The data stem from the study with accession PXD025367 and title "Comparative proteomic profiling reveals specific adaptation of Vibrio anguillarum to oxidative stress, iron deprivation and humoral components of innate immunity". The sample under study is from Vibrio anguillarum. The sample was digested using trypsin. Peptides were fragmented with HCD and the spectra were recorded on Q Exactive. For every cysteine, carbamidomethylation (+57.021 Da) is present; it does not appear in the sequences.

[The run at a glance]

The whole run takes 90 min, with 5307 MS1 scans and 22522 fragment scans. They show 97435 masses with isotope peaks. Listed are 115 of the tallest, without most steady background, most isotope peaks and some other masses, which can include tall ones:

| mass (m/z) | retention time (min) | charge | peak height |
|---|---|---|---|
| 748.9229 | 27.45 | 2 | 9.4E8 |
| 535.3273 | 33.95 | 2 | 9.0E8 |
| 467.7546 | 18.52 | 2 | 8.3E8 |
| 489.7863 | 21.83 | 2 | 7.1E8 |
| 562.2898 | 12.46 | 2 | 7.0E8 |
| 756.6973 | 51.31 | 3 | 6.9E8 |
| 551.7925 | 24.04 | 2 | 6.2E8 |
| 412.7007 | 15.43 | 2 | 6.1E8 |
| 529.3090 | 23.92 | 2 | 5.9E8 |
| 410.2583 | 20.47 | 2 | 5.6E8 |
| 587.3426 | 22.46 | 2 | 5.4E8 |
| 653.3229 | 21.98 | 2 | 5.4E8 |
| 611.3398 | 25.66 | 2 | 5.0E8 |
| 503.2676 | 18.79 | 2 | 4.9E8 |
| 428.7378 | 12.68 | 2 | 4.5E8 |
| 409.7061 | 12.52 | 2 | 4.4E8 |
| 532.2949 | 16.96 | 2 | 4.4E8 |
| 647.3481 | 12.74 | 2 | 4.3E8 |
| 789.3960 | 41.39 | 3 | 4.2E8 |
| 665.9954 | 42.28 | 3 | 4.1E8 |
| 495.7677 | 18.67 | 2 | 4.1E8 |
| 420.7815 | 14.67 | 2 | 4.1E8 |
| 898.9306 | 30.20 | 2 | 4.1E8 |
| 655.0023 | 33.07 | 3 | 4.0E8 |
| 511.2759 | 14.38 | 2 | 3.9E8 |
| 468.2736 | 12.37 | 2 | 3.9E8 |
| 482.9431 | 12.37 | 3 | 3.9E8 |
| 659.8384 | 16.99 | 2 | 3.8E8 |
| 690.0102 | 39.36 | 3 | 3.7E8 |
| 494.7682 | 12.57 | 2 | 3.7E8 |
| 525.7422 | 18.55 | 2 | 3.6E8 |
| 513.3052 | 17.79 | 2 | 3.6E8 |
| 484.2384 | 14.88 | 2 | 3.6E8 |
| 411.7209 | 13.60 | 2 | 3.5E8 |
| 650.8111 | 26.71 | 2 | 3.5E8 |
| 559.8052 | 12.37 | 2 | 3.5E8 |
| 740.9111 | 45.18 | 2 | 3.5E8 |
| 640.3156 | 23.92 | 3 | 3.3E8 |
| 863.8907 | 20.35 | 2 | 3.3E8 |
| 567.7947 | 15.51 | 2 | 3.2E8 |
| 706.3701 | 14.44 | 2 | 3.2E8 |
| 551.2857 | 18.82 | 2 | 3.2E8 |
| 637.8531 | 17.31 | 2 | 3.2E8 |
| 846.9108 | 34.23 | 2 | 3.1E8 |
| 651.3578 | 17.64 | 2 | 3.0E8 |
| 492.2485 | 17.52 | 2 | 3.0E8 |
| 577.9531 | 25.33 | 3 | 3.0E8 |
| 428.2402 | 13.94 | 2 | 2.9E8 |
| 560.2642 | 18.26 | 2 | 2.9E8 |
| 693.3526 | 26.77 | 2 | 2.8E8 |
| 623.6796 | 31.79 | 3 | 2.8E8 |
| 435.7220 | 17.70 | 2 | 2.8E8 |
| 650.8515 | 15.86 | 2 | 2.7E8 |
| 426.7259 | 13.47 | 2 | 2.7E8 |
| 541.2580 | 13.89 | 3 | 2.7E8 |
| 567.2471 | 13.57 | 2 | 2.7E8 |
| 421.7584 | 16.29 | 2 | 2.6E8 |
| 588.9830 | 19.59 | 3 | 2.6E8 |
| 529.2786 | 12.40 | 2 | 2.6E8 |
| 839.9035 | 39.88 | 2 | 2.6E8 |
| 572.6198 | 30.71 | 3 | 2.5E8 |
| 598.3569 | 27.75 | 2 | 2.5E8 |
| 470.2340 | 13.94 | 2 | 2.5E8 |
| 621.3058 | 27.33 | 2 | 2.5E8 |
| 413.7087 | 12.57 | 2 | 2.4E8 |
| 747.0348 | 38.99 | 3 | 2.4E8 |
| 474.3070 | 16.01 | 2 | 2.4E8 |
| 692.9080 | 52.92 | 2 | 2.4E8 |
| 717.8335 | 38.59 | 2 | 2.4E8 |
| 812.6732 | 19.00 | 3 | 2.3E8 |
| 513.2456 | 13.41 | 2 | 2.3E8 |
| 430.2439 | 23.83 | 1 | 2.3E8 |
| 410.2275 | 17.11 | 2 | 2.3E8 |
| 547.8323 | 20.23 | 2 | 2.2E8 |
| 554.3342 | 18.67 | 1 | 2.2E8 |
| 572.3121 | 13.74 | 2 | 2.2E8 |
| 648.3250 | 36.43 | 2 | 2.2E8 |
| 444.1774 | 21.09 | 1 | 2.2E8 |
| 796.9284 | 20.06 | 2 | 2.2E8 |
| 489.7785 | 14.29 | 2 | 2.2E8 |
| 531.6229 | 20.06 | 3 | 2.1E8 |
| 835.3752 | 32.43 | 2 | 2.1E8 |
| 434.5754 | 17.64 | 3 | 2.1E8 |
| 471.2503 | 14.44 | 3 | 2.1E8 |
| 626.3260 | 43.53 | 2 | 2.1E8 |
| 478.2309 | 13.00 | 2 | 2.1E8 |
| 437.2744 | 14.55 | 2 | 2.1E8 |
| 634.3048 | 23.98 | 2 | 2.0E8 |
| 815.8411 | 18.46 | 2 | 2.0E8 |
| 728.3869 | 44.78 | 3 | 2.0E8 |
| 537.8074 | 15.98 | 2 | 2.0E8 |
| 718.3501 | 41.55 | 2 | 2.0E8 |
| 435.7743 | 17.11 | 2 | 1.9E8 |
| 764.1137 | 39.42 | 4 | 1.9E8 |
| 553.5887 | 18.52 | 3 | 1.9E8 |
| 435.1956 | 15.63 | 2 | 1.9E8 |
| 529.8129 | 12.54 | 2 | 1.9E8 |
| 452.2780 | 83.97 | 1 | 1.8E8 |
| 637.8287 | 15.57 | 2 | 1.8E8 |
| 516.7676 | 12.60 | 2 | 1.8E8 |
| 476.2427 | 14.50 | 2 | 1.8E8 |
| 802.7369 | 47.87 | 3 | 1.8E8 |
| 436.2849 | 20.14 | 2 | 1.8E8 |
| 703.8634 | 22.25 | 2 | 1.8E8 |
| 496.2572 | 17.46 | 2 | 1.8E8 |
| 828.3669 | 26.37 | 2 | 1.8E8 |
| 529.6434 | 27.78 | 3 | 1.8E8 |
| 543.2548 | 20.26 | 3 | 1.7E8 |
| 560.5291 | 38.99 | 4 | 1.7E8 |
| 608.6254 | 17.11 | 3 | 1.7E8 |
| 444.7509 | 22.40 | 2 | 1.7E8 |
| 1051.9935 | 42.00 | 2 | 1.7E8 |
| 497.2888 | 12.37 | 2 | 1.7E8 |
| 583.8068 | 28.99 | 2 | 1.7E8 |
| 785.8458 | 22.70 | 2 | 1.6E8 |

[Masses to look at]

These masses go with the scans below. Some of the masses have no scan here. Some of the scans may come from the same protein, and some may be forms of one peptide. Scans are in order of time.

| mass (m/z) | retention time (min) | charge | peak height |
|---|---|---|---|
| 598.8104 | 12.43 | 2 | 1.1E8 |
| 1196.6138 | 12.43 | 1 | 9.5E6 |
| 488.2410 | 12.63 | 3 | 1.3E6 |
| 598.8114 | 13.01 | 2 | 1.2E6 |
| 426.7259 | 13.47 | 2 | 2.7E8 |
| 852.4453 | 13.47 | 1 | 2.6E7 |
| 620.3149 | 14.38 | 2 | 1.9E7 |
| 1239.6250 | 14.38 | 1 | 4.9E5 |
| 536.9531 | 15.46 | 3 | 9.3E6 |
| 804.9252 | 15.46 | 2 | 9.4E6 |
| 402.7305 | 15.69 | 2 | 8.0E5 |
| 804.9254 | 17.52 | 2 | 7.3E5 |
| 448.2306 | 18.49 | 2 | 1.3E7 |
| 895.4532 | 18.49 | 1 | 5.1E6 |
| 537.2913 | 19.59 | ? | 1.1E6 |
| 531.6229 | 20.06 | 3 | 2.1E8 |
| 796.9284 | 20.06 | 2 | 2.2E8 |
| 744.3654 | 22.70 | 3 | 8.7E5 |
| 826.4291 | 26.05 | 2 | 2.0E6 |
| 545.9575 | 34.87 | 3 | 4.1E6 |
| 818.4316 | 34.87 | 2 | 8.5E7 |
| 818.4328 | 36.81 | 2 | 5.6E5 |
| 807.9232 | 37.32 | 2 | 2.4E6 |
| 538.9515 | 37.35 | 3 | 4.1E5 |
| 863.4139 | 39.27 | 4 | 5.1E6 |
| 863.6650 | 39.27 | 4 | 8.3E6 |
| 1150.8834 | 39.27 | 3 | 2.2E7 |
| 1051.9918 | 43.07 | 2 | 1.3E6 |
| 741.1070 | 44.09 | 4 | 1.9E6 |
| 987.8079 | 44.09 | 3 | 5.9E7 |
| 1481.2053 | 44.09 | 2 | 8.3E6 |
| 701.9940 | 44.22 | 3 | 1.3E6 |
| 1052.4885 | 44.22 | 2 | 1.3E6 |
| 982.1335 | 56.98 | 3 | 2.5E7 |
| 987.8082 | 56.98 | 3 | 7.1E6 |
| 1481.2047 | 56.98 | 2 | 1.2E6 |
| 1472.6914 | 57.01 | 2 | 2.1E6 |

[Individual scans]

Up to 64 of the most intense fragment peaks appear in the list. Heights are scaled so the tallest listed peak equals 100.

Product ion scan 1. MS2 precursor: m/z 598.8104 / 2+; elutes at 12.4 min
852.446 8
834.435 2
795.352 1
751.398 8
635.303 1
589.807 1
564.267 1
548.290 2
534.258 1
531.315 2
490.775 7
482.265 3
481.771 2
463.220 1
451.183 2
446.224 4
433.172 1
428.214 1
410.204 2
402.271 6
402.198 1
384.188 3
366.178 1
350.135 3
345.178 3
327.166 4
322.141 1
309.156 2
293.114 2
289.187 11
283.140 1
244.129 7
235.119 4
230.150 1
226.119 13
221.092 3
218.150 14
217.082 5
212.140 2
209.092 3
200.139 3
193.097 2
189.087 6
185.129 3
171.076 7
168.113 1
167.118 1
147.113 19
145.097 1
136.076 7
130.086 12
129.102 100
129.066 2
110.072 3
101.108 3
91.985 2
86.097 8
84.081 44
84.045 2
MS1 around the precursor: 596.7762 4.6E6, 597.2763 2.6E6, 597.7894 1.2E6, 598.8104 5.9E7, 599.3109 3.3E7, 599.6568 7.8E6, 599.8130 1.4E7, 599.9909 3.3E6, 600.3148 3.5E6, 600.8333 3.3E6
Putative IDs:
1. TDKTGYELAAK	99%
Source protein: Major outer membrane protein OmpU (ompU, Q8GD13)
Identified fragments:
84.05,Imm-E-H2O
84.08,Imm-K-NH3
86.10,Imm-L/I
101.11,Imm-K
129.10,y1-H2O
130.09,y1-NH3
136.08,Imm-Y
147.11,y1
189.09,a2
200.14,y2-H2O
217.08,b2
218.15,y2
289.19,y3
322.14,int(TGY)
327.17,b3-H2O
345.18,b3
350.14,int(GYE)
402.20,int(DKTG)
402.27,y4
428.21,b4-H2O
446.22,b4
451.18,int(TGYE)
463.22,int(GYEL)
481.77,y9-H2O²⁺
482.27,y9-NH3²⁺
490.78,y9²⁺
531.32,y5
548.29,y10²⁺
589.81,prec-H2O²⁺
751.40,y7
795.35,b7
834.44,y8-H2O
852.45,y8

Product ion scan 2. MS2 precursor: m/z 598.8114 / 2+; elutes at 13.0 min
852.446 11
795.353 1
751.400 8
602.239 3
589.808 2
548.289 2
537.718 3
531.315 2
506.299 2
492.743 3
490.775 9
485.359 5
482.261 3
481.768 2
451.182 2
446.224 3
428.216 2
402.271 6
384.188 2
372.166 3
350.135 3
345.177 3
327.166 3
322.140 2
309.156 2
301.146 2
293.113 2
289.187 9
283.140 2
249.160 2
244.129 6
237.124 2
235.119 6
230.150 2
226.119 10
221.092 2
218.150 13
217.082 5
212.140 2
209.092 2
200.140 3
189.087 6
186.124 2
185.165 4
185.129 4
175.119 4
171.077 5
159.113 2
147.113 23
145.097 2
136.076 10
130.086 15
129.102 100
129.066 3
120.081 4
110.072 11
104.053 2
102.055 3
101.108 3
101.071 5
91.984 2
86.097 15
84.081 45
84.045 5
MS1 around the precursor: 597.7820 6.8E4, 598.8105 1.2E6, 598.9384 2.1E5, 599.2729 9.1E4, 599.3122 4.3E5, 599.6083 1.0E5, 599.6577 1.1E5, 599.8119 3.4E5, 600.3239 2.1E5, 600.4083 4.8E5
The same precursor as scan 1. Shared peaks include that scan's y2, y3, y4, y5, y7, y8, y9²⁺ and y10²⁺.
Putative IDs:
1. TDKTGYELAAK	99%
Source protein: Major outer membrane protein OmpU (ompU, Q8GD13)
Identified fragments:
84.05,Imm-E-H2O
84.08,Imm-K-NH3
86.10,Imm-L/I
101.11,Imm-K
102.06,Imm-E
129.10,y1-H2O
130.09,y1-NH3
136.08,Imm-Y
147.11,y1
189.09,a2
200.14,y2-H2O
217.08,b2
218.15,y2
289.19,y3
322.14,int(TGY)
327.17,b3-H2O
345.18,b3
350.14,int(GYE)
402.27,y4
428.22,b4-H2O
446.22,b4
451.18,int(TGYE)
481.77,y9-H2O²⁺
482.26,y9-NH3²⁺
490.78,y9²⁺
531.32,y5
548.29,y10²⁺
589.81,prec-H2O²⁺
751.40,y7
795.35,b7
852.45,y8

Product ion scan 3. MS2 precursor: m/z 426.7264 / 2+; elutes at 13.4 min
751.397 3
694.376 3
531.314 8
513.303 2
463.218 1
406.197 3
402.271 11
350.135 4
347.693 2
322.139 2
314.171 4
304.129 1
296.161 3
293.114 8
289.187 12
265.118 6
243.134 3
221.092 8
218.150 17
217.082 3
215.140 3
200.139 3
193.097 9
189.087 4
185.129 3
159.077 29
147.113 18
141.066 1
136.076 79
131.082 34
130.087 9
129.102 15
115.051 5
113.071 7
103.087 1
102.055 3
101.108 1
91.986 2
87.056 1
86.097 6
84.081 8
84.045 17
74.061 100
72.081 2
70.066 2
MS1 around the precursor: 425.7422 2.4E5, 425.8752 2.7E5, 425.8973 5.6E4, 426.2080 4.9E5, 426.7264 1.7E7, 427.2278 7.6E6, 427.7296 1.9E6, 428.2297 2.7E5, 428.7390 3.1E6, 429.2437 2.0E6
Compared with scan 1, this peptide measures about 344.17 Da lighter. The peaks in common include that scan's y1, y2, y3, y4, y5 and y7.
Putative IDs:
1. TGYELAAK	99%
Source protein: Major outer membrane protein OmpU (ompU, Q8GD13)
Identified fragments:
74.06,a1
84.05,Imm-E-H2O
84.08,Imm-K-NH3
86.10,Imm-L/I
101.11,Imm-K
102.06,Imm-E
129.10,y1-H2O
130.09,y1-NH3
131.08,a2
136.08,Imm-Y
141.07,b2-H2O
147.11,y1
159.08,b2
185.13,int(LA)
193.10,int(GY-CO)
200.14,y2-H2O
215.14,int(EL-CO)
218.15,y2
221.09,int(GY)
243.13,int(EL)
265.12,int(YE-CO)
289.19,y3
293.11,int(YE)
296.16,int(ELA-H2O)
304.13,b3-H2O
314.17,int(ELA)
322.14,b3
347.69,y6²⁺
350.14,int(GYE)
402.27,y4
406.20,int(YEL)
463.22,int(GYEL)
513.30,y5-H2O
531.31,y5
694.38,y6
751.40,y7

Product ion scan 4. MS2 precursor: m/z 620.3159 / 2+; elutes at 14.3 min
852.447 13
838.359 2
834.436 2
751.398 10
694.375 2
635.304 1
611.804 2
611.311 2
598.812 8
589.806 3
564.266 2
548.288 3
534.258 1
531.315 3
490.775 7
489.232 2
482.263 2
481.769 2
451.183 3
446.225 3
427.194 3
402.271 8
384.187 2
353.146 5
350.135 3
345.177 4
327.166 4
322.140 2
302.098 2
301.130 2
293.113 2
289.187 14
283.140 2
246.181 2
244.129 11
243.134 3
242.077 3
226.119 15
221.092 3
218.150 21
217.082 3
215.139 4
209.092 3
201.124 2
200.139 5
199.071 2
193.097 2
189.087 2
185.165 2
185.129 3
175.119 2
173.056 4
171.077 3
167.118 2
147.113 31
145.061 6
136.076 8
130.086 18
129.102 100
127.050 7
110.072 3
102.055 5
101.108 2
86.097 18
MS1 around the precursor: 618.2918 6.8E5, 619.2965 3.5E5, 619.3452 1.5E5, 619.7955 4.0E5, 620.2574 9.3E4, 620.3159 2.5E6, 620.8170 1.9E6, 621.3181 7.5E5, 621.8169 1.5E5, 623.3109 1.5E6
Against scan 2, the neutral mass is about 43.01 Da heavier. The peaks in common include scan 2's y2, y3, y4, y5, y7, y8, y9²⁺ and y10²⁺. Shifted by that mass: scan 2's b4 to 489.23, b7 to 838.36.
Putative IDs:
1. [Carbamyl]-TDKTGYELAAK	90%
Source protein: Major outer membrane protein OmpU (ompU, Q8GD13)
Identified fragments:
86.10,Imm-L/I
101.11,Imm-K
102.06,Imm-E
129.10,y1-H2O
130.09,y1-NH3
136.08,Imm-Y
145.06,b1
147.11,y1
185.13,int(LA)
193.10,int(GY-CO)
200.14,y2-H2O
201.12,y2-NH3
215.14,int(EL-CO)
218.15,y2
221.09,int(GY)
242.08,b2-H2O
243.13,int(EL)
244.13,int(DK)
289.19,y3
293.11,int(YE)
322.14,int(TGY)
327.17,int(DKT-H2O)
345.18,int(DKT)
350.14,int(GYE)
402.27,y4
451.18,int(TGYE)
481.77,y9-H2O²⁺
482.26,y9-NH3²⁺
489.23,b4
490.78,y9²⁺
531.32,y5
548.29,y10²⁺
611.31,prec-H2O²⁺
611.80,prec-NH3²⁺
694.38,y6
751.40,y7
834.44,y8-H2O
838.36,b7
852.45,y8

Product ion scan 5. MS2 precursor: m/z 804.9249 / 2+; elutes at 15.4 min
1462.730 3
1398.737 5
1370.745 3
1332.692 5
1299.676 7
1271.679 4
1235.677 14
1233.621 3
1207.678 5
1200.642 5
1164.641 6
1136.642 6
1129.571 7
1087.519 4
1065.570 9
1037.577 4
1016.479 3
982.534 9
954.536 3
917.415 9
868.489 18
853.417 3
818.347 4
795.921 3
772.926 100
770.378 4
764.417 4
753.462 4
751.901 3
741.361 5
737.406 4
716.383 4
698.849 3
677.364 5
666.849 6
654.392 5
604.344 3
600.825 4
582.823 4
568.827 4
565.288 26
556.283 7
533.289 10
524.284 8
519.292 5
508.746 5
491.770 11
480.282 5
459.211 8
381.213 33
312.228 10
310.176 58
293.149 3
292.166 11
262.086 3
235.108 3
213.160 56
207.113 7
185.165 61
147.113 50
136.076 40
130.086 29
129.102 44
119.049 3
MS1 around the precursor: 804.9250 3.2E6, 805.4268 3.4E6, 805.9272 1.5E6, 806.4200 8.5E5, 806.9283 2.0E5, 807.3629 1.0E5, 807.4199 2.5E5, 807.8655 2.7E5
Putative IDs:
1. IVVADRVDNM[Oxidation]VAYK	99%
Source protein: Major outer membrane protein OmpU (ompU, Q8GD13)
Identified fragments:
129.10,y1-H2O
130.09,y1-NH3
136.08,Imm-Y
147.11,y1
185.17,a2
207.11,int(AY-CO)
213.16,b2
235.11,int(AY)
262.09,int(NM[Oxidation])
292.17,y2-H2O
293.15,y2-NH3
310.18,y2
312.23,b3
381.21,y3
480.28,y4
491.77,b9²⁺
524.28,y9-CH4SO²⁺
556.28,y9²⁺
565.29,b10²⁺
654.39,b6
666.85,y12-CH4SO²⁺
677.36,y6-CH4SO
698.85,y12²⁺
741.36,y6
753.46,b7
772.93,prec-CH4SO²⁺
795.92,prec-H2O²⁺
868.49,b8
954.54,a9
982.53,b9
1065.57,b10-CH4SO
1129.57,b10
1164.64,b11-CH4SO
1233.62,y11-CH4SO
1235.68,b12-CH4SO
1271.68,a12
1299.68,b12
1332.69,y12-CH4SO
1398.74,b13-CH4SO
1462.73,b13

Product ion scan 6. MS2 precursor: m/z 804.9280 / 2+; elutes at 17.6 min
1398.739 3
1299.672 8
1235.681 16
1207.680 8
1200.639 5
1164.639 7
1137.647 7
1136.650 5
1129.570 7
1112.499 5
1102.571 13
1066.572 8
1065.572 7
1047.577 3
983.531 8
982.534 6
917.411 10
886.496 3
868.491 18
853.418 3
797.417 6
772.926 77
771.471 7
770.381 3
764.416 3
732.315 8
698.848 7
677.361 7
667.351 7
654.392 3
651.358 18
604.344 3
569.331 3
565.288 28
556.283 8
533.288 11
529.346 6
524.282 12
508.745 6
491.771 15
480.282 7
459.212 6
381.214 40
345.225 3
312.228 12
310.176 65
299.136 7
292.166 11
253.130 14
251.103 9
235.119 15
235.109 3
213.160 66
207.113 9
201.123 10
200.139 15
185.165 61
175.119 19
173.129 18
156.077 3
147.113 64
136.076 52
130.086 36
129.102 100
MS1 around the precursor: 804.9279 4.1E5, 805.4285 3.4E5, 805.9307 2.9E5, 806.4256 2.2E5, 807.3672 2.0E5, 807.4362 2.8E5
Same precursor as scan 5, but 2 min later. The peaks in common include that scan's b10²⁺, b12, y1, y2, y3, y4, y9²⁺ and y12²⁺.
Putative IDs:
1. IVVADRVDNM[Oxidation]VAYK	99%
Source protein: Major outer membrane protein OmpU (ompU, Q8GD13)
Identified fragments:
129.10,y1-H2O
130.09,y1-NH3
136.08,Imm-Y
147.11,y1
185.17,a2
207.11,int(AY-CO)
213.16,b2
235.11,int(AY)
292.17,y2-H2O
310.18,y2
312.23,b3
381.21,y3
480.28,y4
491.77,b9²⁺
524.28,y9-CH4SO²⁺
556.28,y9²⁺
565.29,b10²⁺
654.39,b6
677.36,y6-CH4SO
698.85,y12²⁺
772.93,prec-CH4SO²⁺
868.49,b8
982.53,b9
1065.57,b10-CH4SO
1066.57,b10-CH4SO M+1
1129.57,b10
1164.64,b11-CH4SO
1235.68,b12-CH4SO
1299.67,b12
1398.74,b13-CH4SO

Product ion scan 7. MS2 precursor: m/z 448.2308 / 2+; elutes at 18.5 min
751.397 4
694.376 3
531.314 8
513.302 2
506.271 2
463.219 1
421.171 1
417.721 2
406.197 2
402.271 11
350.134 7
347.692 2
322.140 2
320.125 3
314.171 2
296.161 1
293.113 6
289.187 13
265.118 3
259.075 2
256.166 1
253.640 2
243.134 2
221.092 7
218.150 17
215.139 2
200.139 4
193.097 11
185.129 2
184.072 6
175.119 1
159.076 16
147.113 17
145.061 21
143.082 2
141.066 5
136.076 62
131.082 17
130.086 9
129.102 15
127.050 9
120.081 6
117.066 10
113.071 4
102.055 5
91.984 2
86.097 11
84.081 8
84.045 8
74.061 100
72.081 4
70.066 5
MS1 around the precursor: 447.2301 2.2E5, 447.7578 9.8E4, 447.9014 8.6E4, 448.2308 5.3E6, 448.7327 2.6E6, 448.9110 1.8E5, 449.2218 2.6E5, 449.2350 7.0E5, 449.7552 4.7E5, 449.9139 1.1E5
Against scan 3, this peptide measures about 43.01 Da heavier. The peaks in common include scan 3's y1, y2, y3, y4, y5, y6, y6²⁺ and y7.
Putative IDs:
1. [Carbamyl]-TGYELAAK	90%
Source protein: Major outer membrane protein OmpU (ompU, Q8GD13)
Identified fragments:
74.06,Imm-T
84.05,Imm-E-H2O
84.08,Imm-K-NH3
86.10,Imm-L/I
102.06,Imm-E
117.07,a1
129.10,y1-H2O
130.09,y1-NH3
136.08,Imm-Y
143.08,int(AA)
145.06,b1
147.11,y1
184.07,b2-H2O
185.13,int(LA)
193.10,int(GY-CO)
200.14,y2-H2O
215.14,int(EL-CO)
218.15,y2
221.09,int(GY)
243.13,int(EL)
256.17,int(LAA)
265.12,int(YE-CO)
289.19,y3
293.11,int(YE)
296.16,int(ELA-H2O)
314.17,int(ELA)
347.69,y6²⁺
350.13,int(GYE)
402.27,y4
406.20,int(YEL)
463.22,int(GYEL)
513.30,y5-H2O
531.31,y5
694.38,y6
751.40,y7

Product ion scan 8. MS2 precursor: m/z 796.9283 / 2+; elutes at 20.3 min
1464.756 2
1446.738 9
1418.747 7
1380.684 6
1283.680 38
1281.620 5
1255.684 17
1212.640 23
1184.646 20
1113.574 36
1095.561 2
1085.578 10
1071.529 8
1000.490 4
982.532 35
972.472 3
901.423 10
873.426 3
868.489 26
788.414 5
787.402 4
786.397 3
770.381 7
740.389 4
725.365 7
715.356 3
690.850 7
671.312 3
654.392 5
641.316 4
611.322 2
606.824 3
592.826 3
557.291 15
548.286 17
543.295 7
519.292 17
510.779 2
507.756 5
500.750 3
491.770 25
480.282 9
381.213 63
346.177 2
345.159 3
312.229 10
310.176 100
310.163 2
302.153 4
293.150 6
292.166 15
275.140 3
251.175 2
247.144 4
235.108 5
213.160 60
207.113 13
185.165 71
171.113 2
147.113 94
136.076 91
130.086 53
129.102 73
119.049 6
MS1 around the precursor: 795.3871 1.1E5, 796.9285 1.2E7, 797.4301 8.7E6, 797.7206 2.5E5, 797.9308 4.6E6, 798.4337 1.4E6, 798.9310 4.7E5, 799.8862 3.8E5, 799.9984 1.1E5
Relative to scan 5, the neutral mass is about 15.99 Da lighter. The peaks in common include that scan's b6, b8, b9, b9²⁺, y1, y2, y3 and y4. Shifted by that mass, divided by the ion's charge: scan 5's b10 to 1113.57, b10²⁺ to 557.29, b12 to 1283.68, b13 to 1446.74, y6 to 725.37.
Putative IDs:
1. IVVADRVDNMVAYK	99%
Source protein: Major outer membrane protein OmpU (ompU, Q8GD13)
Identified fragments:
129.10,y1-H2O
130.09,y1-NH3
136.08,Imm-Y
147.11,y1
171.11,int(VA)
185.17,a2
207.11,int(AY-CO)
213.16,b2
235.11,int(AY)
292.17,y2-H2O
293.15,y2-NH3
302.15,int(MVA)
310.18,y2
312.23,b3
345.16,int(NMV)
381.21,y3
480.28,y4
491.77,b9²⁺
548.29,y9²⁺
557.29,b10²⁺
606.82,b11²⁺
611.32,y5
641.32,y11²⁺
654.39,b6
690.85,y12²⁺
715.36,b13-NH3²⁺
725.37,y6
740.39,y13²⁺
788.41,prec-NH3²⁺
868.49,b8
982.53,b9
1085.58,a10
1095.56,y9
1113.57,b10
1184.65,a11
1212.64,b11
1255.68,a12
1281.62,y11
1283.68,b12
1380.68,y12
1418.75,a13
1446.74,b13

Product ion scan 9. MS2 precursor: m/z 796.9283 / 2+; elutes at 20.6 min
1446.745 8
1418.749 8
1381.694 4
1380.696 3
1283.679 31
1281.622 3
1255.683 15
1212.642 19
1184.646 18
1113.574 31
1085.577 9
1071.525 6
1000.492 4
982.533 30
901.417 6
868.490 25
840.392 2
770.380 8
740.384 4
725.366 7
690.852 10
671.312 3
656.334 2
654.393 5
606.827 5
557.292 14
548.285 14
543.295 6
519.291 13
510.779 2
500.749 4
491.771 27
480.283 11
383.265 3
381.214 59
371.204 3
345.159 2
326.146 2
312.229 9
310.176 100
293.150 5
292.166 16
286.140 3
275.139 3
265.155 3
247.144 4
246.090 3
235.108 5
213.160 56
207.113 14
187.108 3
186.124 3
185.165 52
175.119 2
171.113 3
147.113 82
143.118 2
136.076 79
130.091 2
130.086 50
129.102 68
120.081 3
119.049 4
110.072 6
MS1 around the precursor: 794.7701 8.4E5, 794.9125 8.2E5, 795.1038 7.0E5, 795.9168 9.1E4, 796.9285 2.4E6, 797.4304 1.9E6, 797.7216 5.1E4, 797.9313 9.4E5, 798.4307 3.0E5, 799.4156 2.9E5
Same precursor as scan 8 and at about the same time. Recurring here: scan 8's y3, y4, y6, y9²⁺, y11, y12, y12²⁺ and y13²⁺.
Putative IDs:
1. IVVADRVDNMVAYK	99%
Source protein: Major outer membrane protein OmpU (ompU, Q8GD13)
Identified fragments:
129.10,y1-H2O
130.09,y1-NH3
136.08,Imm-Y
143.12,int(VA-CO)
147.11,y1
171.11,int(VA)
185.17,a2
207.11,int(AY-CO)
213.16,b2
235.11,int(AY)
246.09,int(NM)
286.14,int(VAD)
292.17,y2-H2O
293.15,y2-NH3
310.18,y2
312.23,b3
345.16,int(NMV)
371.20,int(DRV)
381.21,y3
383.27,b4
480.28,y4
491.77,b9²⁺
548.29,y9²⁺
557.29,b10²⁺
606.83,b11²⁺
654.39,b6
690.85,y12²⁺
725.37,y6
740.38,y13²⁺
840.39,y7
868.49,b8
982.53,b9
1085.58,a10
1113.57,b10
1184.65,a11
1212.64,b11
1255.68,a12
1281.62,y11
1283.68,b12
1380.70,y12
1381.69,y12 M+1
1418.75,a13
1446.75,b13

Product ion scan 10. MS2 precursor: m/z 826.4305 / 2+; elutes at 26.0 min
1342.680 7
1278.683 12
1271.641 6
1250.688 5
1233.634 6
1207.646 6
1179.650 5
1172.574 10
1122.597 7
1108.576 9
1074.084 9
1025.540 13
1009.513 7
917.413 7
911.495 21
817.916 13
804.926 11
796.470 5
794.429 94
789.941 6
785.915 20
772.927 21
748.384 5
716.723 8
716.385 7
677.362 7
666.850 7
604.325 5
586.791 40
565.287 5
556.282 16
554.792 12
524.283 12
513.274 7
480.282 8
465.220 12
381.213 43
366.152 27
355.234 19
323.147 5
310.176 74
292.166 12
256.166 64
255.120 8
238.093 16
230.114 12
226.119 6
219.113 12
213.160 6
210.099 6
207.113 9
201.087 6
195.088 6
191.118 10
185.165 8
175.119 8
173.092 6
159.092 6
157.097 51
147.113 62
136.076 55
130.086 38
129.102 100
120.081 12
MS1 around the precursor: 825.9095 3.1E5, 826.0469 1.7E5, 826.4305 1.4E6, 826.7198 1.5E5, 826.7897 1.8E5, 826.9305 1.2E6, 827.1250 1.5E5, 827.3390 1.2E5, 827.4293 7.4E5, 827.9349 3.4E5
Compared with scan 6, this peptide measures about 43.01 Da heavier. Shared peaks include scan 6's y1, y2, y3, y4 and y9²⁺. Moved by the same mass, divided by the ion's charge: scan 6's b2 to 256.17, b3 to 355.23, b8 to 911.50, b9 to 1025.54, b9²⁺ to 513.27.
Putative IDs:
1. [Carbamyl]-IVVADRVDNM[Oxidation]VAYK	90%
Source protein: Major outer membrane protein OmpU (ompU, Q8GD13)
Identified fragments:
129.10,a1
130.09,y1-NH3
136.08,Imm-Y
147.11,y1
157.10,b1
256.17,b2
292.17,y2-H2O
310.18,y2
355.23,b3
381.21,y3
480.28,y4
513.27,b9²⁺
524.28,y9-CH4SO²⁺
556.28,y9²⁺
586.79,b10²⁺
677.36,y6-CH4SO
716.39,y13-CH4SO²⁺
748.38,y13²⁺
794.43,prec-CH4SO²⁺
796.47,b7
817.92,prec-NH3²⁺
911.50,b8
1025.54,b9
1108.58,b10-CH4SO
1172.57,b10
1207.65,b11-CH4SO
1271.64,b11
1278.68,b12-CH4SO
1342.68,b12

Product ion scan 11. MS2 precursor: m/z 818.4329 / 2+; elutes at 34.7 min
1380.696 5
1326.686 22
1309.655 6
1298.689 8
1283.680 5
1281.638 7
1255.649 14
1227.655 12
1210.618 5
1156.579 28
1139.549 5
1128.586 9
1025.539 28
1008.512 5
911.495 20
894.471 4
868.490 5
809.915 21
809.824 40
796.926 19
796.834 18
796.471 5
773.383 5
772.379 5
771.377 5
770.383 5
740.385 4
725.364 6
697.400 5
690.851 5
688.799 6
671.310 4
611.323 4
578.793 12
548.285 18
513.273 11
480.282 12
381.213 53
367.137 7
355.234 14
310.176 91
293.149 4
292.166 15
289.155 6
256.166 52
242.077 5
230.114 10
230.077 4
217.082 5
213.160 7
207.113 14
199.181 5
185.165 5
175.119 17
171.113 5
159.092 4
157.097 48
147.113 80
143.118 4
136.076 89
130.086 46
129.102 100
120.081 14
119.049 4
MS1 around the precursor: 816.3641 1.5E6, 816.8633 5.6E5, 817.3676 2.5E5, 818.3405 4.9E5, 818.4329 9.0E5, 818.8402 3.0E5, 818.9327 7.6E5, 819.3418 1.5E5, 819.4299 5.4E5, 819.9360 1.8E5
Relative to scan 10, this peptide measures about 16.00 Da lighter. Shared peaks include that scan's b7, b8, b9, b9²⁺, y1, y2, y3 and y4. Moved by the same mass, divided by the ion's charge: scan 10's b10 to 1156.58, b10²⁺ to 578.79, b11 to 1255.65, b12 to 1326.69, y9²⁺ to 548.29.
Putative IDs:
1. [Carbamyl]-IVVADRVDNMVAYK	90%
Source protein: Major outer membrane protein OmpU (ompU, Q8GD13)
Identified fragments:
129.10,a1
130.09,y1-NH3
136.08,Imm-Y
143.12,int(VA-CO)
147.11,y1
157.10,b1
171.11,int(VA)
230.08,int(DN)
256.17,b2
292.17,y2-H2O
293.15,y2-NH3
310.18,y2
355.23,b3
381.21,y3
480.28,y4
513.27,b9²⁺
548.29,y9²⁺
578.79,b10²⁺
611.32,y5
690.85,y12²⁺
697.40,b6
725.36,y6
740.39,y13²⁺
796.47,b7
809.92,prec-NH3²⁺
894.47,b8-NH3
911.50,b8
1008.51,b9-NH3
1025.54,b9
1128.59,a10
1139.55,b10-NH3
1156.58,b10
1227.66,a11
1255.65,b11
1281.64,y11
1298.69,a12
1309.66,b12-NH3
1326.69,b12
1380.70,y12

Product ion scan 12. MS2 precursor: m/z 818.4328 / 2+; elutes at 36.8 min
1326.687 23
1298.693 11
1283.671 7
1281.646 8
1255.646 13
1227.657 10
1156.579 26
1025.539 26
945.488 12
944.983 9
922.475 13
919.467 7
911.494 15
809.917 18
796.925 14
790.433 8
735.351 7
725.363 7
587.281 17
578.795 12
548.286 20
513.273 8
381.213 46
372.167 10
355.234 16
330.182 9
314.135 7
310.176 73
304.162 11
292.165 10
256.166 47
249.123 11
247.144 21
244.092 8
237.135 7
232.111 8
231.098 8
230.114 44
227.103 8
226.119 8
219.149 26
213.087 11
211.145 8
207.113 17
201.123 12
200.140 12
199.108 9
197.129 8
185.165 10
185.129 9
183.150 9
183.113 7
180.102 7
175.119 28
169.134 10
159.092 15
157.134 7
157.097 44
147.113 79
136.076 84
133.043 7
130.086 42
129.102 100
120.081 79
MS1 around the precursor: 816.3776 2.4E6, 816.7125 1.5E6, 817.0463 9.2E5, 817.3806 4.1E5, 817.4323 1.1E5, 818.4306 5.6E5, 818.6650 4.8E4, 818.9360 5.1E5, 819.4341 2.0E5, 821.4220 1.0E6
Same precursor as scan 11, but 2 min later. Shared peaks include that scan's b10²⁺, b11, b12, y1, y2, y3, y6 and y9²⁺.
Putative IDs:
1. [Carbamyl]-IVVADRVDNMVAYK	90%
Source protein: Major outer membrane protein OmpU (ompU, Q8GD13)
Identified fragments:
129.10,a1
130.09,y1-NH3
136.08,Imm-Y
147.11,y1
157.10,b1
256.17,b2
292.17,y2-H2O
310.18,y2
355.23,b3
381.21,y3
513.27,b9²⁺
548.29,y9²⁺
578.80,b10²⁺
725.36,y6
809.92,prec-NH3²⁺
911.49,b8
1025.54,b9
1156.58,b10
1227.66,a11
1255.65,b11
1298.69,a12
1326.69,b12

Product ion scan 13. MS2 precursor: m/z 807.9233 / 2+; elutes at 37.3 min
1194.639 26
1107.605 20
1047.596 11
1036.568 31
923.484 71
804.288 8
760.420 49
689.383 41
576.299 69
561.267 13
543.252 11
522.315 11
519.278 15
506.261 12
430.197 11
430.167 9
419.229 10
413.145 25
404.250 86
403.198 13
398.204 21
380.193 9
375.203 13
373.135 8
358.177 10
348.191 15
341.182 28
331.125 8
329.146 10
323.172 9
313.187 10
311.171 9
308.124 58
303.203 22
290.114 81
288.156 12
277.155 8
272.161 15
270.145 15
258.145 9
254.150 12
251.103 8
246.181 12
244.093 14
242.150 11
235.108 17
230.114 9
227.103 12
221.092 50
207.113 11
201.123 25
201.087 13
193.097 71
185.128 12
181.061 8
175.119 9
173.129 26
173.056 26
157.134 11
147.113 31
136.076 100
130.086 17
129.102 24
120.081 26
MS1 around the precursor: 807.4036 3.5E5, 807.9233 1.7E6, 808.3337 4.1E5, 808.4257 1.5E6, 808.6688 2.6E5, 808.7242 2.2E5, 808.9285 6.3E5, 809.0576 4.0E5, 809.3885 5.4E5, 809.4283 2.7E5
Putative IDs:
1. GYSLSAIYAIGDTGVK	99%
Source protein: Major outer membrane protein OmpU (ompU, Q8GD13)
Identified fragments:
129.10,y1-H2O
130.09,y1-NH3
136.08,Imm-Y
147.11,y1
157.13,int(AI-CO)
173.06,int(GD)
173.13,int(SL-CO)
185.13,int(AI)
193.10,a2
201.12,int(SL)
207.11,int(YA-CO)
221.09,b2
235.11,int(YA)
242.15,int(AIG)
246.18,y2
251.10,int(YS)
254.15,int(LSA-H2O)
258.15,int(TGV)
270.15,int(SLS-H2O)
272.16,int(LSA)
277.16,int(IY)
288.16,int(SLS)
290.11,b3-H2O
303.20,y3
308.12,b3
331.13,int(GDTG)
348.19,int(AIY)
403.20,b4-H2O
404.25,y4
419.23,int(AIYA)
519.28,y5
561.27,b6-H2O
576.30,y6
689.38,y7
760.42,y8
923.48,y9
1036.57,y10
1107.61,y11
1194.64,y12

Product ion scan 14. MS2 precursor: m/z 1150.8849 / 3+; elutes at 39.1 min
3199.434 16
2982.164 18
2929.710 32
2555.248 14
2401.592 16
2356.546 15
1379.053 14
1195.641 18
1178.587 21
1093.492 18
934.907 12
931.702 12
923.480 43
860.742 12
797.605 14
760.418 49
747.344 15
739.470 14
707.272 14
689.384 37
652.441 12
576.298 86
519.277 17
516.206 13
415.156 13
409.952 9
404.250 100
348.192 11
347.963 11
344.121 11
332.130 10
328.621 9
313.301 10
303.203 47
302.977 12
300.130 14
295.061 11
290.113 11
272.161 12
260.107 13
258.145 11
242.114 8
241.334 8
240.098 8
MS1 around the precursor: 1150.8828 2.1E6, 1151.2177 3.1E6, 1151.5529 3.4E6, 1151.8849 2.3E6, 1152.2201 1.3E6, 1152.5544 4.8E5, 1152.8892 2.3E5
Relative to scan 13, this peptide measures about 1835.80 Da heavier. Recurring here: that scan's y3, y4, y5, y6, y7, y8 and y9.
Putative IDs:
1. FADRQESTSAITDNNADGYSLSAIYAIGDTGVK	90%
Source protein: Major outer membrane protein OmpU (ompU, Q8GD13)
Identified fragments:
258.15,int(TGV)
272.16,int(SAI)
300.13,int(NNA)
303.20,y3
344.12,int(DNN)
348.19,int(AIY)
404.25,y4
415.16,int(DNNA)
519.28,y5
576.30,y6
689.38,y7
747.34,b6
760.42,y8
923.48,y9
1093.49,b10

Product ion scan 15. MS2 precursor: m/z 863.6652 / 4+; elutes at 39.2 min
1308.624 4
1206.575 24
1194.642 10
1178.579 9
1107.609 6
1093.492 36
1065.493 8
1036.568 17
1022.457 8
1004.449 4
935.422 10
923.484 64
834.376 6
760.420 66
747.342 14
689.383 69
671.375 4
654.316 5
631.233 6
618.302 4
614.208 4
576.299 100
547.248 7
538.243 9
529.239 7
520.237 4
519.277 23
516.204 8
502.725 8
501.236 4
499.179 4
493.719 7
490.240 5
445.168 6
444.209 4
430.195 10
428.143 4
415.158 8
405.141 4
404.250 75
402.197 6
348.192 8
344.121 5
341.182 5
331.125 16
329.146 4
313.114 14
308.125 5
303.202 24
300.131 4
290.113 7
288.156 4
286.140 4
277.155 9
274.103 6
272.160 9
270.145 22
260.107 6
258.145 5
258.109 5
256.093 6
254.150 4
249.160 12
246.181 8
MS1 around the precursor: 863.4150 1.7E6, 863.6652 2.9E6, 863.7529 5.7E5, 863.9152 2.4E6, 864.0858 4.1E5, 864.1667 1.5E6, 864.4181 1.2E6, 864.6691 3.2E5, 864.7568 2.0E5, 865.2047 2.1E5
Putative IDs:
1. FADRQESTSAITDNNADGYSLSAIYAIGDTGVK with an M+1 precursor	85%
2. FADRQESTSAITDNN[Deamidated]ADGYSLSAIYAIGDTGVK	5%
3. FADRQESTSAITDN[Deamidated]NADGYSLSAIYAIGDTGVK	5%
Either deamidation, or the instrument picked a heavier isotope.
Source protein: Major outer membrane protein OmpU (ompU, Q8GD13)
Identified fragments for the first candidate:
246.18,y2
249.16,int(IY-CO)
254.15,int(SAI-H2O)
256.09,int(GDT-H2O)
258.11,int(QE)
258.15,int(TGV)
270.15,int(SLS-H2O)
272.16,int(SAI)
274.10,int(GDT)
277.16,int(IY)
286.14,int(IGD)
288.16,int(SLS)
290.11,int(GYS-H2O)
300.13,int(NNA)
303.20,y3
308.13,int(GYS)
313.11,int(TDN-H2O)
331.13,int(TDN)
344.12,int(DNN)
348.19,int(AIY)
404.25,y4
415.16,int(DNNA)
444.21,int(ITDN)
445.17,int(TDNN)
490.24,b4
502.73,b9-H2O²⁺
519.28,y5
529.24,int(DRQE)
538.24,b10-H2O²⁺
547.25,b10²⁺
576.30,y6
618.30,b5
654.32,b12²⁺
671.38,y7-H2O
689.38,y7
747.34,b6
760.42,y8
834.38,b7
923.48,y9
935.42,b8
1004.45,b9-H2O
1022.46,b9
1036.57,y10
1065.49,a10
1093.49,b10
1107.61,y11
1178.58,a11
1194.64,y12
1206.58,b11

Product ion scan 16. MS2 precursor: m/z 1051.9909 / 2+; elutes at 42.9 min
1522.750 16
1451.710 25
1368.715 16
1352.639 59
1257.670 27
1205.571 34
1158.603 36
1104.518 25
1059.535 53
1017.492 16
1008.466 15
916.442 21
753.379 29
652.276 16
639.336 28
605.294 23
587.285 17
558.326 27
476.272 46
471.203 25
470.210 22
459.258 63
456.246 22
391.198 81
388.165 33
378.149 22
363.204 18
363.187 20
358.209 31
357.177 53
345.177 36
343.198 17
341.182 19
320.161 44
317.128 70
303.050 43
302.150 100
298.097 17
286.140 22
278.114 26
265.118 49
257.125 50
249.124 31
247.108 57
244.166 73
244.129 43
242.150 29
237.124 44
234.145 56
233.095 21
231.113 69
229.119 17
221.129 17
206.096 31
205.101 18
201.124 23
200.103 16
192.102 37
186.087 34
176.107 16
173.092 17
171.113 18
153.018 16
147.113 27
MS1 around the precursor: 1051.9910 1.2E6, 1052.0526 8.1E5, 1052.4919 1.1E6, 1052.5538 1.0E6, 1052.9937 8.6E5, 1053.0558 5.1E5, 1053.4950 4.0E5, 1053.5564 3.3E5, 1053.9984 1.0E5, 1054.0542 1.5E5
Putative IDs:
1. YTMGQAVFTSTYNYLESK	99%
Source protein: Major outer membrane protein OmpU (ompU, Q8GD13)
Identified fragments:
147.11,y1
234.15,y2
237.12,a2
247.11,b2-H2O
257.13,int(GQA)
265.12,b2
317.13,int(MGQ)
345.18,y3-H2O
363.19,y3
378.15,b3-H2O
388.17,int(MGQA)
476.27,y4
639.34,y5
652.28,b6
753.38,y6
916.44,y7
1017.49,y8
1104.52,y9
1205.57,y10
1352.64,y11
1451.71,y12
1522.75,y13
Probable second peptide in the scan: FTAAVDIQVVGDDLTVTNPK/2 at m/z 1052.05, with y2 244.17, b2 249.12, b3 320.16, y3 358.21, b4 391.20, y4 459.26, y5 558.33, b6 605.29, y10 1059.54, y11 1158.60, y12 1257.67

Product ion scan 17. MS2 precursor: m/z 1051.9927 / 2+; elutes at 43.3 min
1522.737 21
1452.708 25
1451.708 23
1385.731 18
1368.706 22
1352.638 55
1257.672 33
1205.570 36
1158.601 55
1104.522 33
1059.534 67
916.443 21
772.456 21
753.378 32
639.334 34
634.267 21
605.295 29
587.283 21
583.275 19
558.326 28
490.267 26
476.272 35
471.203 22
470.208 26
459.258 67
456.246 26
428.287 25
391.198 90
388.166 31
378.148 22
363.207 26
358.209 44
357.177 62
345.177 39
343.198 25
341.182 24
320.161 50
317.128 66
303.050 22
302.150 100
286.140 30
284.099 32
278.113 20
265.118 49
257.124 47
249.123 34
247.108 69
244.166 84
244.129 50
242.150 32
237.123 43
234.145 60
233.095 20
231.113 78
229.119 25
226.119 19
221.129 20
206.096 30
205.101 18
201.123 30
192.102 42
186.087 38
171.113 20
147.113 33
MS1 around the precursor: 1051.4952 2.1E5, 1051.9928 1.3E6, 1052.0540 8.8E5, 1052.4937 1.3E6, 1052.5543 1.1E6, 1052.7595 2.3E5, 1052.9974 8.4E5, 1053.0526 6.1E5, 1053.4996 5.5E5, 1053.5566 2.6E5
The same precursor as scan 16 and at about the same time. The peaks in common include scan 16's y5, y6, y7, y9, y10, y11, y12 and y13.
Putative IDs:
1. YTMGQAVFTSTYNYLESK	99%
Source protein: Major outer membrane protein OmpU (ompU, Q8GD13)
Identified fragments:
147.11,y1
234.15,y2
237.12,a2
247.11,b2-H2O
257.12,int(GQA)
265.12,b2
317.13,int(MGQ)
345.18,y3-H2O
378.15,b3-H2O
388.17,int(MGQA)
476.27,y4
634.27,b6-H2O
639.33,y5
753.38,y6
916.44,y7
1104.52,y9
1205.57,y10
1352.64,y11
1451.71,y12
1452.71,y12 M+1
1522.74,y13
Probable second peptide in the scan: FTAAVDIQVVGDDLTVTNPK/2 at m/z 1052.05, with y2 244.17, b2 249.12, b3 320.16, y3 358.21, b4 391.20, y4 459.26, b5 490.27, y5 558.33, b6 605.30, y7 772.46, y10 1059.53, y11 1158.60, y12 1257.67, y13 1385.73

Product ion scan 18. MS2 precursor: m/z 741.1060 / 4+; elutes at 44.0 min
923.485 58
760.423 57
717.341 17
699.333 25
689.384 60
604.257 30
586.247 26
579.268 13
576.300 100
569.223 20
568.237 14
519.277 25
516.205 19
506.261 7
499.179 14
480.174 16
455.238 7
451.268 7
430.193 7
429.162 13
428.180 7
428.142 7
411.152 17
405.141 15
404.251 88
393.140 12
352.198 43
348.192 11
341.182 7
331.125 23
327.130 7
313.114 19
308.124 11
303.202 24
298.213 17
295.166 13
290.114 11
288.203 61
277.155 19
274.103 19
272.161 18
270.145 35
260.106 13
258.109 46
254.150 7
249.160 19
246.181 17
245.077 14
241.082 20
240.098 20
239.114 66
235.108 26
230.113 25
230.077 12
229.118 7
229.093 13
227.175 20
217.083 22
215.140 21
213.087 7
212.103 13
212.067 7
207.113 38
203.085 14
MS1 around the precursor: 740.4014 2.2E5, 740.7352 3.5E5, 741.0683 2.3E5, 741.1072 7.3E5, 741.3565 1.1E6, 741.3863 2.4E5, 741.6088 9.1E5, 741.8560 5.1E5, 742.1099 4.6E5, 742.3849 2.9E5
Against scan 14, this peptide measures about 489.24 Da lighter. Shared peaks include that scan's y3, y4, y5, y6, y7, y8 and y9. Shifted by that mass: scan 14's b6 to 258.11 (b2 here), b10 to 604.26 (b6 here).
Putative IDs:
1. QESTSAITDNNADGYSLSAIYAIGDTGVK	90%
Source protein: Major outer membrane protein OmpU (ompU, Q8GD13)
Identified fragments:
207.11,int(YA-CO)
215.14,int(IT)
217.08,int(ES)
229.09,int(NN)
230.08,int(DN)
230.11,a2
235.11,int(YA)
240.10,b2-H2O
241.08,b2-NH3
246.18,y2
249.16,int(IY-CO)
254.15,int(SAI-H2O)
258.11,b2
272.16,int(SAI)
274.10,int(GDT)
277.16,int(IY)
290.11,int(GYS-H2O)
303.20,y3
308.12,int(GYS)
313.11,int(TDN-H2O)
327.13,b3-H2O
331.13,int(TDN)
348.19,int(AIY)
404.25,y4
428.18,b4-H2O
429.16,b4-NH3
519.28,y5
576.30,y6
586.25,b6-H2O
604.26,b6
689.38,y7
699.33,b7-H2O
717.34,b7
760.42,y8
923.49,y9

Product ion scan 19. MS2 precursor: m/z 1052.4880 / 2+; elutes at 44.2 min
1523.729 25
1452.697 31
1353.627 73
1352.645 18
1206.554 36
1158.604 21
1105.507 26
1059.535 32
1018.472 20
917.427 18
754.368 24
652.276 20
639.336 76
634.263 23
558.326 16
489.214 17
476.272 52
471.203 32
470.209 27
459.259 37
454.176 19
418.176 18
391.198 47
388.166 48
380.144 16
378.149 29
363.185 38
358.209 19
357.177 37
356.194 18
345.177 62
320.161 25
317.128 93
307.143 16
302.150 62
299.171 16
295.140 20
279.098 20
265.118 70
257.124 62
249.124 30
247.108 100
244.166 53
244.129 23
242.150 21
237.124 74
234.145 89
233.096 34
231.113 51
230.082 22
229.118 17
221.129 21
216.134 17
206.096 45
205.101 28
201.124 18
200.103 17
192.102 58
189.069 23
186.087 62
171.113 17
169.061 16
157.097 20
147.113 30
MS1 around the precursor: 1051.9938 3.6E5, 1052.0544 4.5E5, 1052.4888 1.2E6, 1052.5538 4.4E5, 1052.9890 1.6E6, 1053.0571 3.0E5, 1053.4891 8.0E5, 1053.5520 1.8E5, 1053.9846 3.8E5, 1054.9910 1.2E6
Against scan 17, the neutral mass is about 0.99 Da heavier. Shared peaks include that scan's b2, y1, y2, y4 and y5. Shifted by that mass: scan 17's y6 to 754.37, y7 to 917.43, y9 to 1105.51, y10 to 1206.55, y11 to 1353.63.
Putative IDs:
1. YTMGQAVFTSTYN[Deamidated]YLESK	99%
Source protein: Major outer membrane protein OmpU (ompU, Q8GD13)
Identified fragments:
147.11,y1
171.11,int(AV)
186.09,int(GQ)
189.07,int(MG)
200.10,int(QA)
205.10,int(TM-CO)
216.13,y2-H2O
221.13,int(FT-CO)
231.11,int(FT-H2O)
233.10,int(TM)
234.15,y2
237.12,a2
247.11,b2-H2O
249.12,int(FT)
257.12,int(GQA)
265.12,b2
279.10,int(YN[Deamidated])
299.17,int(QAV)
317.13,int(MGQ)
345.18,y3-H2O
356.19,int(GQAV)
363.19,y3
378.15,b3-H2O
380.14,int(TYN[Deamidated])
388.17,int(MGQA)
418.18,int(TMGQ)
476.27,y4
634.26,b6-H2O
639.34,y5
652.28,b6
754.37,y6
917.43,y7
1018.47,y8
1105.51,y9
1206.55,y10
1353.63,y11
1452.70,y12
1523.73,y13

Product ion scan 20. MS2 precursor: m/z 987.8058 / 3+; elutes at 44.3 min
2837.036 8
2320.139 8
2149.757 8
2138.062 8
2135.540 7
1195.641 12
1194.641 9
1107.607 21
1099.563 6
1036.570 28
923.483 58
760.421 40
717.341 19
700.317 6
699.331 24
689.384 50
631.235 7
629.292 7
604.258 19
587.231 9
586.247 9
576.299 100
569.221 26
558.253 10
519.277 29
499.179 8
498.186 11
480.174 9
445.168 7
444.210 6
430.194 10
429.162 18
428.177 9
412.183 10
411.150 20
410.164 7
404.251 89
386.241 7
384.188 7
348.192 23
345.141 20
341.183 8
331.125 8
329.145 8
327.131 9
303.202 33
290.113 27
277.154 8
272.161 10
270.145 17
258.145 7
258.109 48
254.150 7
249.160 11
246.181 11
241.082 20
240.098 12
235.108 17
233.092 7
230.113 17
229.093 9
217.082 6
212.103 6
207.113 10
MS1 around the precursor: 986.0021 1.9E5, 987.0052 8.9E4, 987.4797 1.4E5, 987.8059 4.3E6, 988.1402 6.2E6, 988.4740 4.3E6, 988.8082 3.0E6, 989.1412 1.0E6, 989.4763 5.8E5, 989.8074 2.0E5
Same neutral mass as scan 18, in a different charge state and at about the same time. The peaks in common include that scan's y2, y3, y4, y5, y6, y7, y8 and y9.
Putative IDs:
1. QESTSAITDNNADGYSLSAIYAIGDTGVK	99%
Source protein: Major outer membrane protein OmpU (ompU, Q8GD13)
Identified fragments:
207.11,int(YA-CO)
217.08,int(ES)
229.09,int(NN)
230.11,a2
235.11,int(YA)
240.10,b2-H2O
241.08,b2-NH3
246.18,y2
249.16,int(IY-CO)
254.15,int(SAI-H2O)
258.11,b2
258.15,int(TGV)
272.16,int(SAI)
277.15,int(IY)
303.20,y3
327.13,b3-H2O
331.13,int(TDN)
345.14,b3
348.19,int(AIY)
386.24,y4-H2O
404.25,y4
428.18,b4-H2O
429.16,b4-NH3
444.21,int(ITDN)
445.17,int(TDNN)
519.28,y5
576.30,y6
586.25,b6-H2O
587.23,b6-NH3
604.26,b6
689.38,y7
699.33,b7-H2O
700.32,b7-NH3
717.34,b7
760.42,y8
923.48,y9
1036.57,y10
1107.61,y11
1194.64,y12
1195.64,y12 M+1

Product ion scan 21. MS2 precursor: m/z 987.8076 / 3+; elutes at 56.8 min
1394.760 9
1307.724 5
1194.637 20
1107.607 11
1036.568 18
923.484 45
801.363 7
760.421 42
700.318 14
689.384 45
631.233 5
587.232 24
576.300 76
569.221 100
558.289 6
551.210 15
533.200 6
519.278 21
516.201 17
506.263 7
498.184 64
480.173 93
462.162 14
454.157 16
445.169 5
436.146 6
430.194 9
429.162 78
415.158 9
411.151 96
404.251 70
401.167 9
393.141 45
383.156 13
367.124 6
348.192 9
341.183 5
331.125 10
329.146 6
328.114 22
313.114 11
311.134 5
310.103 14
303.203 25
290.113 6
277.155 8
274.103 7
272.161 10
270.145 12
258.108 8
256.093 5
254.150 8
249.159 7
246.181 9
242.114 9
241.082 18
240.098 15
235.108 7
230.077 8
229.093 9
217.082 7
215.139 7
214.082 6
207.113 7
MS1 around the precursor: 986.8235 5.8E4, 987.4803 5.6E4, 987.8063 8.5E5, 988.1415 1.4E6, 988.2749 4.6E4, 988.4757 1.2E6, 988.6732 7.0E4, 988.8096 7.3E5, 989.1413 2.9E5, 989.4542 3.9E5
Same precursor as scan 20, but 13 min later. Recurring here: scan 20's y5, y6, y7, y8, y9, y10, y11 and y12.
Putative IDs:
1. QESTSAITDNNADGYSLSAIYAIGDTGVK	99%
Source protein: Major outer membrane protein OmpU (ompU, Q8GD13)
Identified fragments:
207.11,int(YA-CO)
215.14,int(IT)
217.08,int(ES)
229.09,int(NN)
230.08,int(DN)
235.11,int(YA)
240.10,b2-H2O
241.08,b2-NH3
246.18,y2
249.16,int(IY-CO)
254.15,int(SAI-H2O)
256.09,int(GDT-H2O)
258.11,b2
272.16,int(SAI)
274.10,int(GDT)
277.16,int(IY)
303.20,y3
313.11,int(TDN-H2O)
328.11,b3-NH3
331.13,int(TDN)
348.19,int(AIY)
404.25,y4
415.16,int(DNNA)
429.16,b4-NH3
445.17,int(TDNN)
519.28,y5
558.29,y6-H2O
576.30,y6
587.23,b6-NH3
689.38,y7
700.32,b7-NH3
760.42,y8
801.36,b8-NH3
923.48,y9
1036.57,y10
1107.61,y11
1194.64,y12
1307.72,y13
1394.76,y14

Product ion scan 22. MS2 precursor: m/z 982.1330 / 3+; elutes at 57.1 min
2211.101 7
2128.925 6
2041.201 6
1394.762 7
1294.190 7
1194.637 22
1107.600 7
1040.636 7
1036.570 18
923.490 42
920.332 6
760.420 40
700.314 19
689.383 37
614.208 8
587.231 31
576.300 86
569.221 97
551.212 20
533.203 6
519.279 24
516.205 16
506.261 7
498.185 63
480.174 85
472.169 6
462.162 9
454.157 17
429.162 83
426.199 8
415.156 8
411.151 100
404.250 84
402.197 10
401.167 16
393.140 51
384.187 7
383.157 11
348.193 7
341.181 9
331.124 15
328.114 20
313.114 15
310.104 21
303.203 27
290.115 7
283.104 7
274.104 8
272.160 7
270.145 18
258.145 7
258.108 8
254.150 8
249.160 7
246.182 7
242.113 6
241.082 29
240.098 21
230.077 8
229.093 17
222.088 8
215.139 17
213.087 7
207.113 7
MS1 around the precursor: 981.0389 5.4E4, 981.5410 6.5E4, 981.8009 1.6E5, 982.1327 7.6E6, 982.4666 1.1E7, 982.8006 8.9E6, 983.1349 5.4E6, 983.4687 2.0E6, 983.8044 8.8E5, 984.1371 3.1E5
Compared with scan 18, this peptide measures about 17.02 Da lighter. Recurring here: scan 18's y2, y3, y4, y5, y6, y7, y8 and y9. Moved by the same mass: that scan's b6 to 587.23, b7 to 700.31.
Putative IDs:
1. [Gln->pyro-Glu]-QESTSAITDNNADGYSLSAIYAIGDTGVK	99%
Source protein: Major outer membrane protein OmpU (ompU, Q8GD13)
Identified fragments:
213.09,a2
215.14,int(IT)
229.09,int(NN)
230.08,int(DN)
241.08,b2
246.18,y2
254.15,int(SAI-H2O)
258.15,int(TGV)
272.16,int(SAI)
274.10,int(GDT)
303.20,y3
310.10,b3-H2O
313.11,int(TDN-H2O)
328.11,b3
331.12,int(TDN)
348.19,int(AIY)
401.17,a4
404.25,y4
411.15,b4-H2O
415.16,int(DNNA)
429.16,b4
498.19,b5-H2O
519.28,y5
569.22,b6-H2O
576.30,y6
587.23,b6
689.38,y7
700.31,b7
760.42,y8
923.49,y9
1036.57,y10
1107.60,y11
1194.64,y12
1394.76,y14

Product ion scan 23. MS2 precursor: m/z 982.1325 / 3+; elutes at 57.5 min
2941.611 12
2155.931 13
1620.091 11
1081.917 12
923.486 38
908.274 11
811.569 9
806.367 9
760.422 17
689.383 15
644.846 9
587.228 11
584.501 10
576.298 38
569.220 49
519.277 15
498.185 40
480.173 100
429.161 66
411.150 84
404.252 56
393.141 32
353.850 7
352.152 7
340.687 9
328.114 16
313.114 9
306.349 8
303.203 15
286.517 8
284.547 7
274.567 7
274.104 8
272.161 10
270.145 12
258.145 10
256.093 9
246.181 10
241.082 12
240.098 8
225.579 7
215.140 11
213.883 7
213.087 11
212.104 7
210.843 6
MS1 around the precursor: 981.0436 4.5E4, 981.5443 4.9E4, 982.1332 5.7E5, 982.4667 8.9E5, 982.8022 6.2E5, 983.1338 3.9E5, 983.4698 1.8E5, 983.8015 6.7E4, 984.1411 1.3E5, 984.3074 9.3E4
The same precursor as scan 22 and at about the same time. The peaks in common include that scan's y2, y3, y4, y5, y6, y7, y8 and y9.
Putative IDs:
1. [Gln->pyro-Glu]-QESTSAITDNNADGYSLSAIYAIGDTGVK	90%
Source protein: Major outer membrane protein OmpU (ompU, Q8GD13)
Identified fragments:
213.09,a2
215.14,int(IT)
241.08,b2
246.18,y2
256.09,int(GDT-H2O)
258.15,int(TGV)
272.16,int(SAI)
274.10,int(GDT)
303.20,y3
328.11,b3
404.25,y4
411.15,b4-H2O
429.16,b4
498.19,b5-H2O
519.28,y5
569.22,b6-H2O
576.30,y6
587.23,b6
689.38,y7
760.42,y8
923.49,y9

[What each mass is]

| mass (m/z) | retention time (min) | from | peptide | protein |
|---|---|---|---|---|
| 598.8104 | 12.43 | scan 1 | TDKTGYELAAK | ompU |
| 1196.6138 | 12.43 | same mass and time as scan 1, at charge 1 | TDKTGYELAAK | ompU |
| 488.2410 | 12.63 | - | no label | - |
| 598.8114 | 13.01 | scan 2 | TDKTGYELAAK | ompU |
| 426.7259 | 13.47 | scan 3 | TGYELAAK | ompU |
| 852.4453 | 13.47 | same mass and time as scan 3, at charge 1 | TGYELAAK | ompU |
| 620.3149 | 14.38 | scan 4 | [Carbamyl]-TDKTGYELAAK | ompU |
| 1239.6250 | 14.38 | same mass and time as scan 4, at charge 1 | [Carbamyl]-TDKTGYELAAK | ompU |
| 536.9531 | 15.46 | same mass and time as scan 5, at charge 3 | IVVADRVDNM[Oxidation]VAYK | ompU |
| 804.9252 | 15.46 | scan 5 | IVVADRVDNM[Oxidation]VAYK | ompU |
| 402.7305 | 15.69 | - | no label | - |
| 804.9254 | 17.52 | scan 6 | IVVADRVDNM[Oxidation]VAYK | ompU |
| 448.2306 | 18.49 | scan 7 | [Carbamyl]-TGYELAAK | ompU |
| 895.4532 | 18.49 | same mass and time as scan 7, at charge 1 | [Carbamyl]-TGYELAAK | ompU |
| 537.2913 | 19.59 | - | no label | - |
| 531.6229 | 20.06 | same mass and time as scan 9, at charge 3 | IVVADRVDNMVAYK | ompU |
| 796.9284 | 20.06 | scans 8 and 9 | IVVADRVDNMVAYK | ompU |
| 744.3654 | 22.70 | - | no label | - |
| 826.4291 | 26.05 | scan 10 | [Carbamyl]-IVVADRVDNM[Oxidation]VAYK | ompU |
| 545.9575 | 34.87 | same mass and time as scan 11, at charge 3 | [Carbamyl]-IVVADRVDNMVAYK | ompU |
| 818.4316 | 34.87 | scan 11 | [Carbamyl]-IVVADRVDNMVAYK | ompU |
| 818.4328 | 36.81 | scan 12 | [Carbamyl]-IVVADRVDNMVAYK | ompU |
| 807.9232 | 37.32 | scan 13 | GYSLSAIYAIGDTGVK | ompU |
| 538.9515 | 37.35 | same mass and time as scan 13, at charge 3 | GYSLSAIYAIGDTGVK | ompU |
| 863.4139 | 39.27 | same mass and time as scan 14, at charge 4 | FADRQESTSAITDNNADGYSLSAIYAIGDTGVK | ompU |
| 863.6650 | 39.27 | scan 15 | FADRQESTSAITDNNADGYSLSAIYAIGDTGVK with an M+1 precursor | ompU |
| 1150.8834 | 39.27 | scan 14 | FADRQESTSAITDNNADGYSLSAIYAIGDTGVK | ompU |
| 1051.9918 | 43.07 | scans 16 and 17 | YTMGQAVFTSTYNYLESK | ompU |
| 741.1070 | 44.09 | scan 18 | QESTSAITDNNADGYSLSAIYAIGDTGVK | ompU |
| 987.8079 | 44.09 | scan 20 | QESTSAITDNNADGYSLSAIYAIGDTGVK | ompU |
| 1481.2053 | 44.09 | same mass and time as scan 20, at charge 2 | QESTSAITDNNADGYSLSAIYAIGDTGVK | ompU |
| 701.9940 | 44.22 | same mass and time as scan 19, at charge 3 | YTMGQAVFTSTYN[Deamidated]YLESK | ompU |
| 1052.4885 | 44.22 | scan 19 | YTMGQAVFTSTYN[Deamidated]YLESK | ompU |
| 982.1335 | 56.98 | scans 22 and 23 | [Gln->pyro-Glu]-QESTSAITDNNADGYSLSAIYAIGDTGVK | ompU |
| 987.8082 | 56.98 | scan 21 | QESTSAITDNNADGYSLSAIYAIGDTGVK | ompU |
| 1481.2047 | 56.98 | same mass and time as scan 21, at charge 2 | QESTSAITDNNADGYSLSAIYAIGDTGVK | ompU |
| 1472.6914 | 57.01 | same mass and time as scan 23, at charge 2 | [Gln->pyro-Glu]-QESTSAITDNNADGYSLSAIYAIGDTGVK | ompU |

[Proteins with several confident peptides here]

- Scans 1, 2, 3, 4, 5, 6, 7, 8, 9, 10, 11, 12, 13, 14, 15, 16, 17, 18, 19, 20, 21, 22 and 23: 7 peptides of Major outer membrane protein OmpU (ompU, Q8GD13). These scans cover residues 139-152, 166-198 and 245-273 of its 330 residues.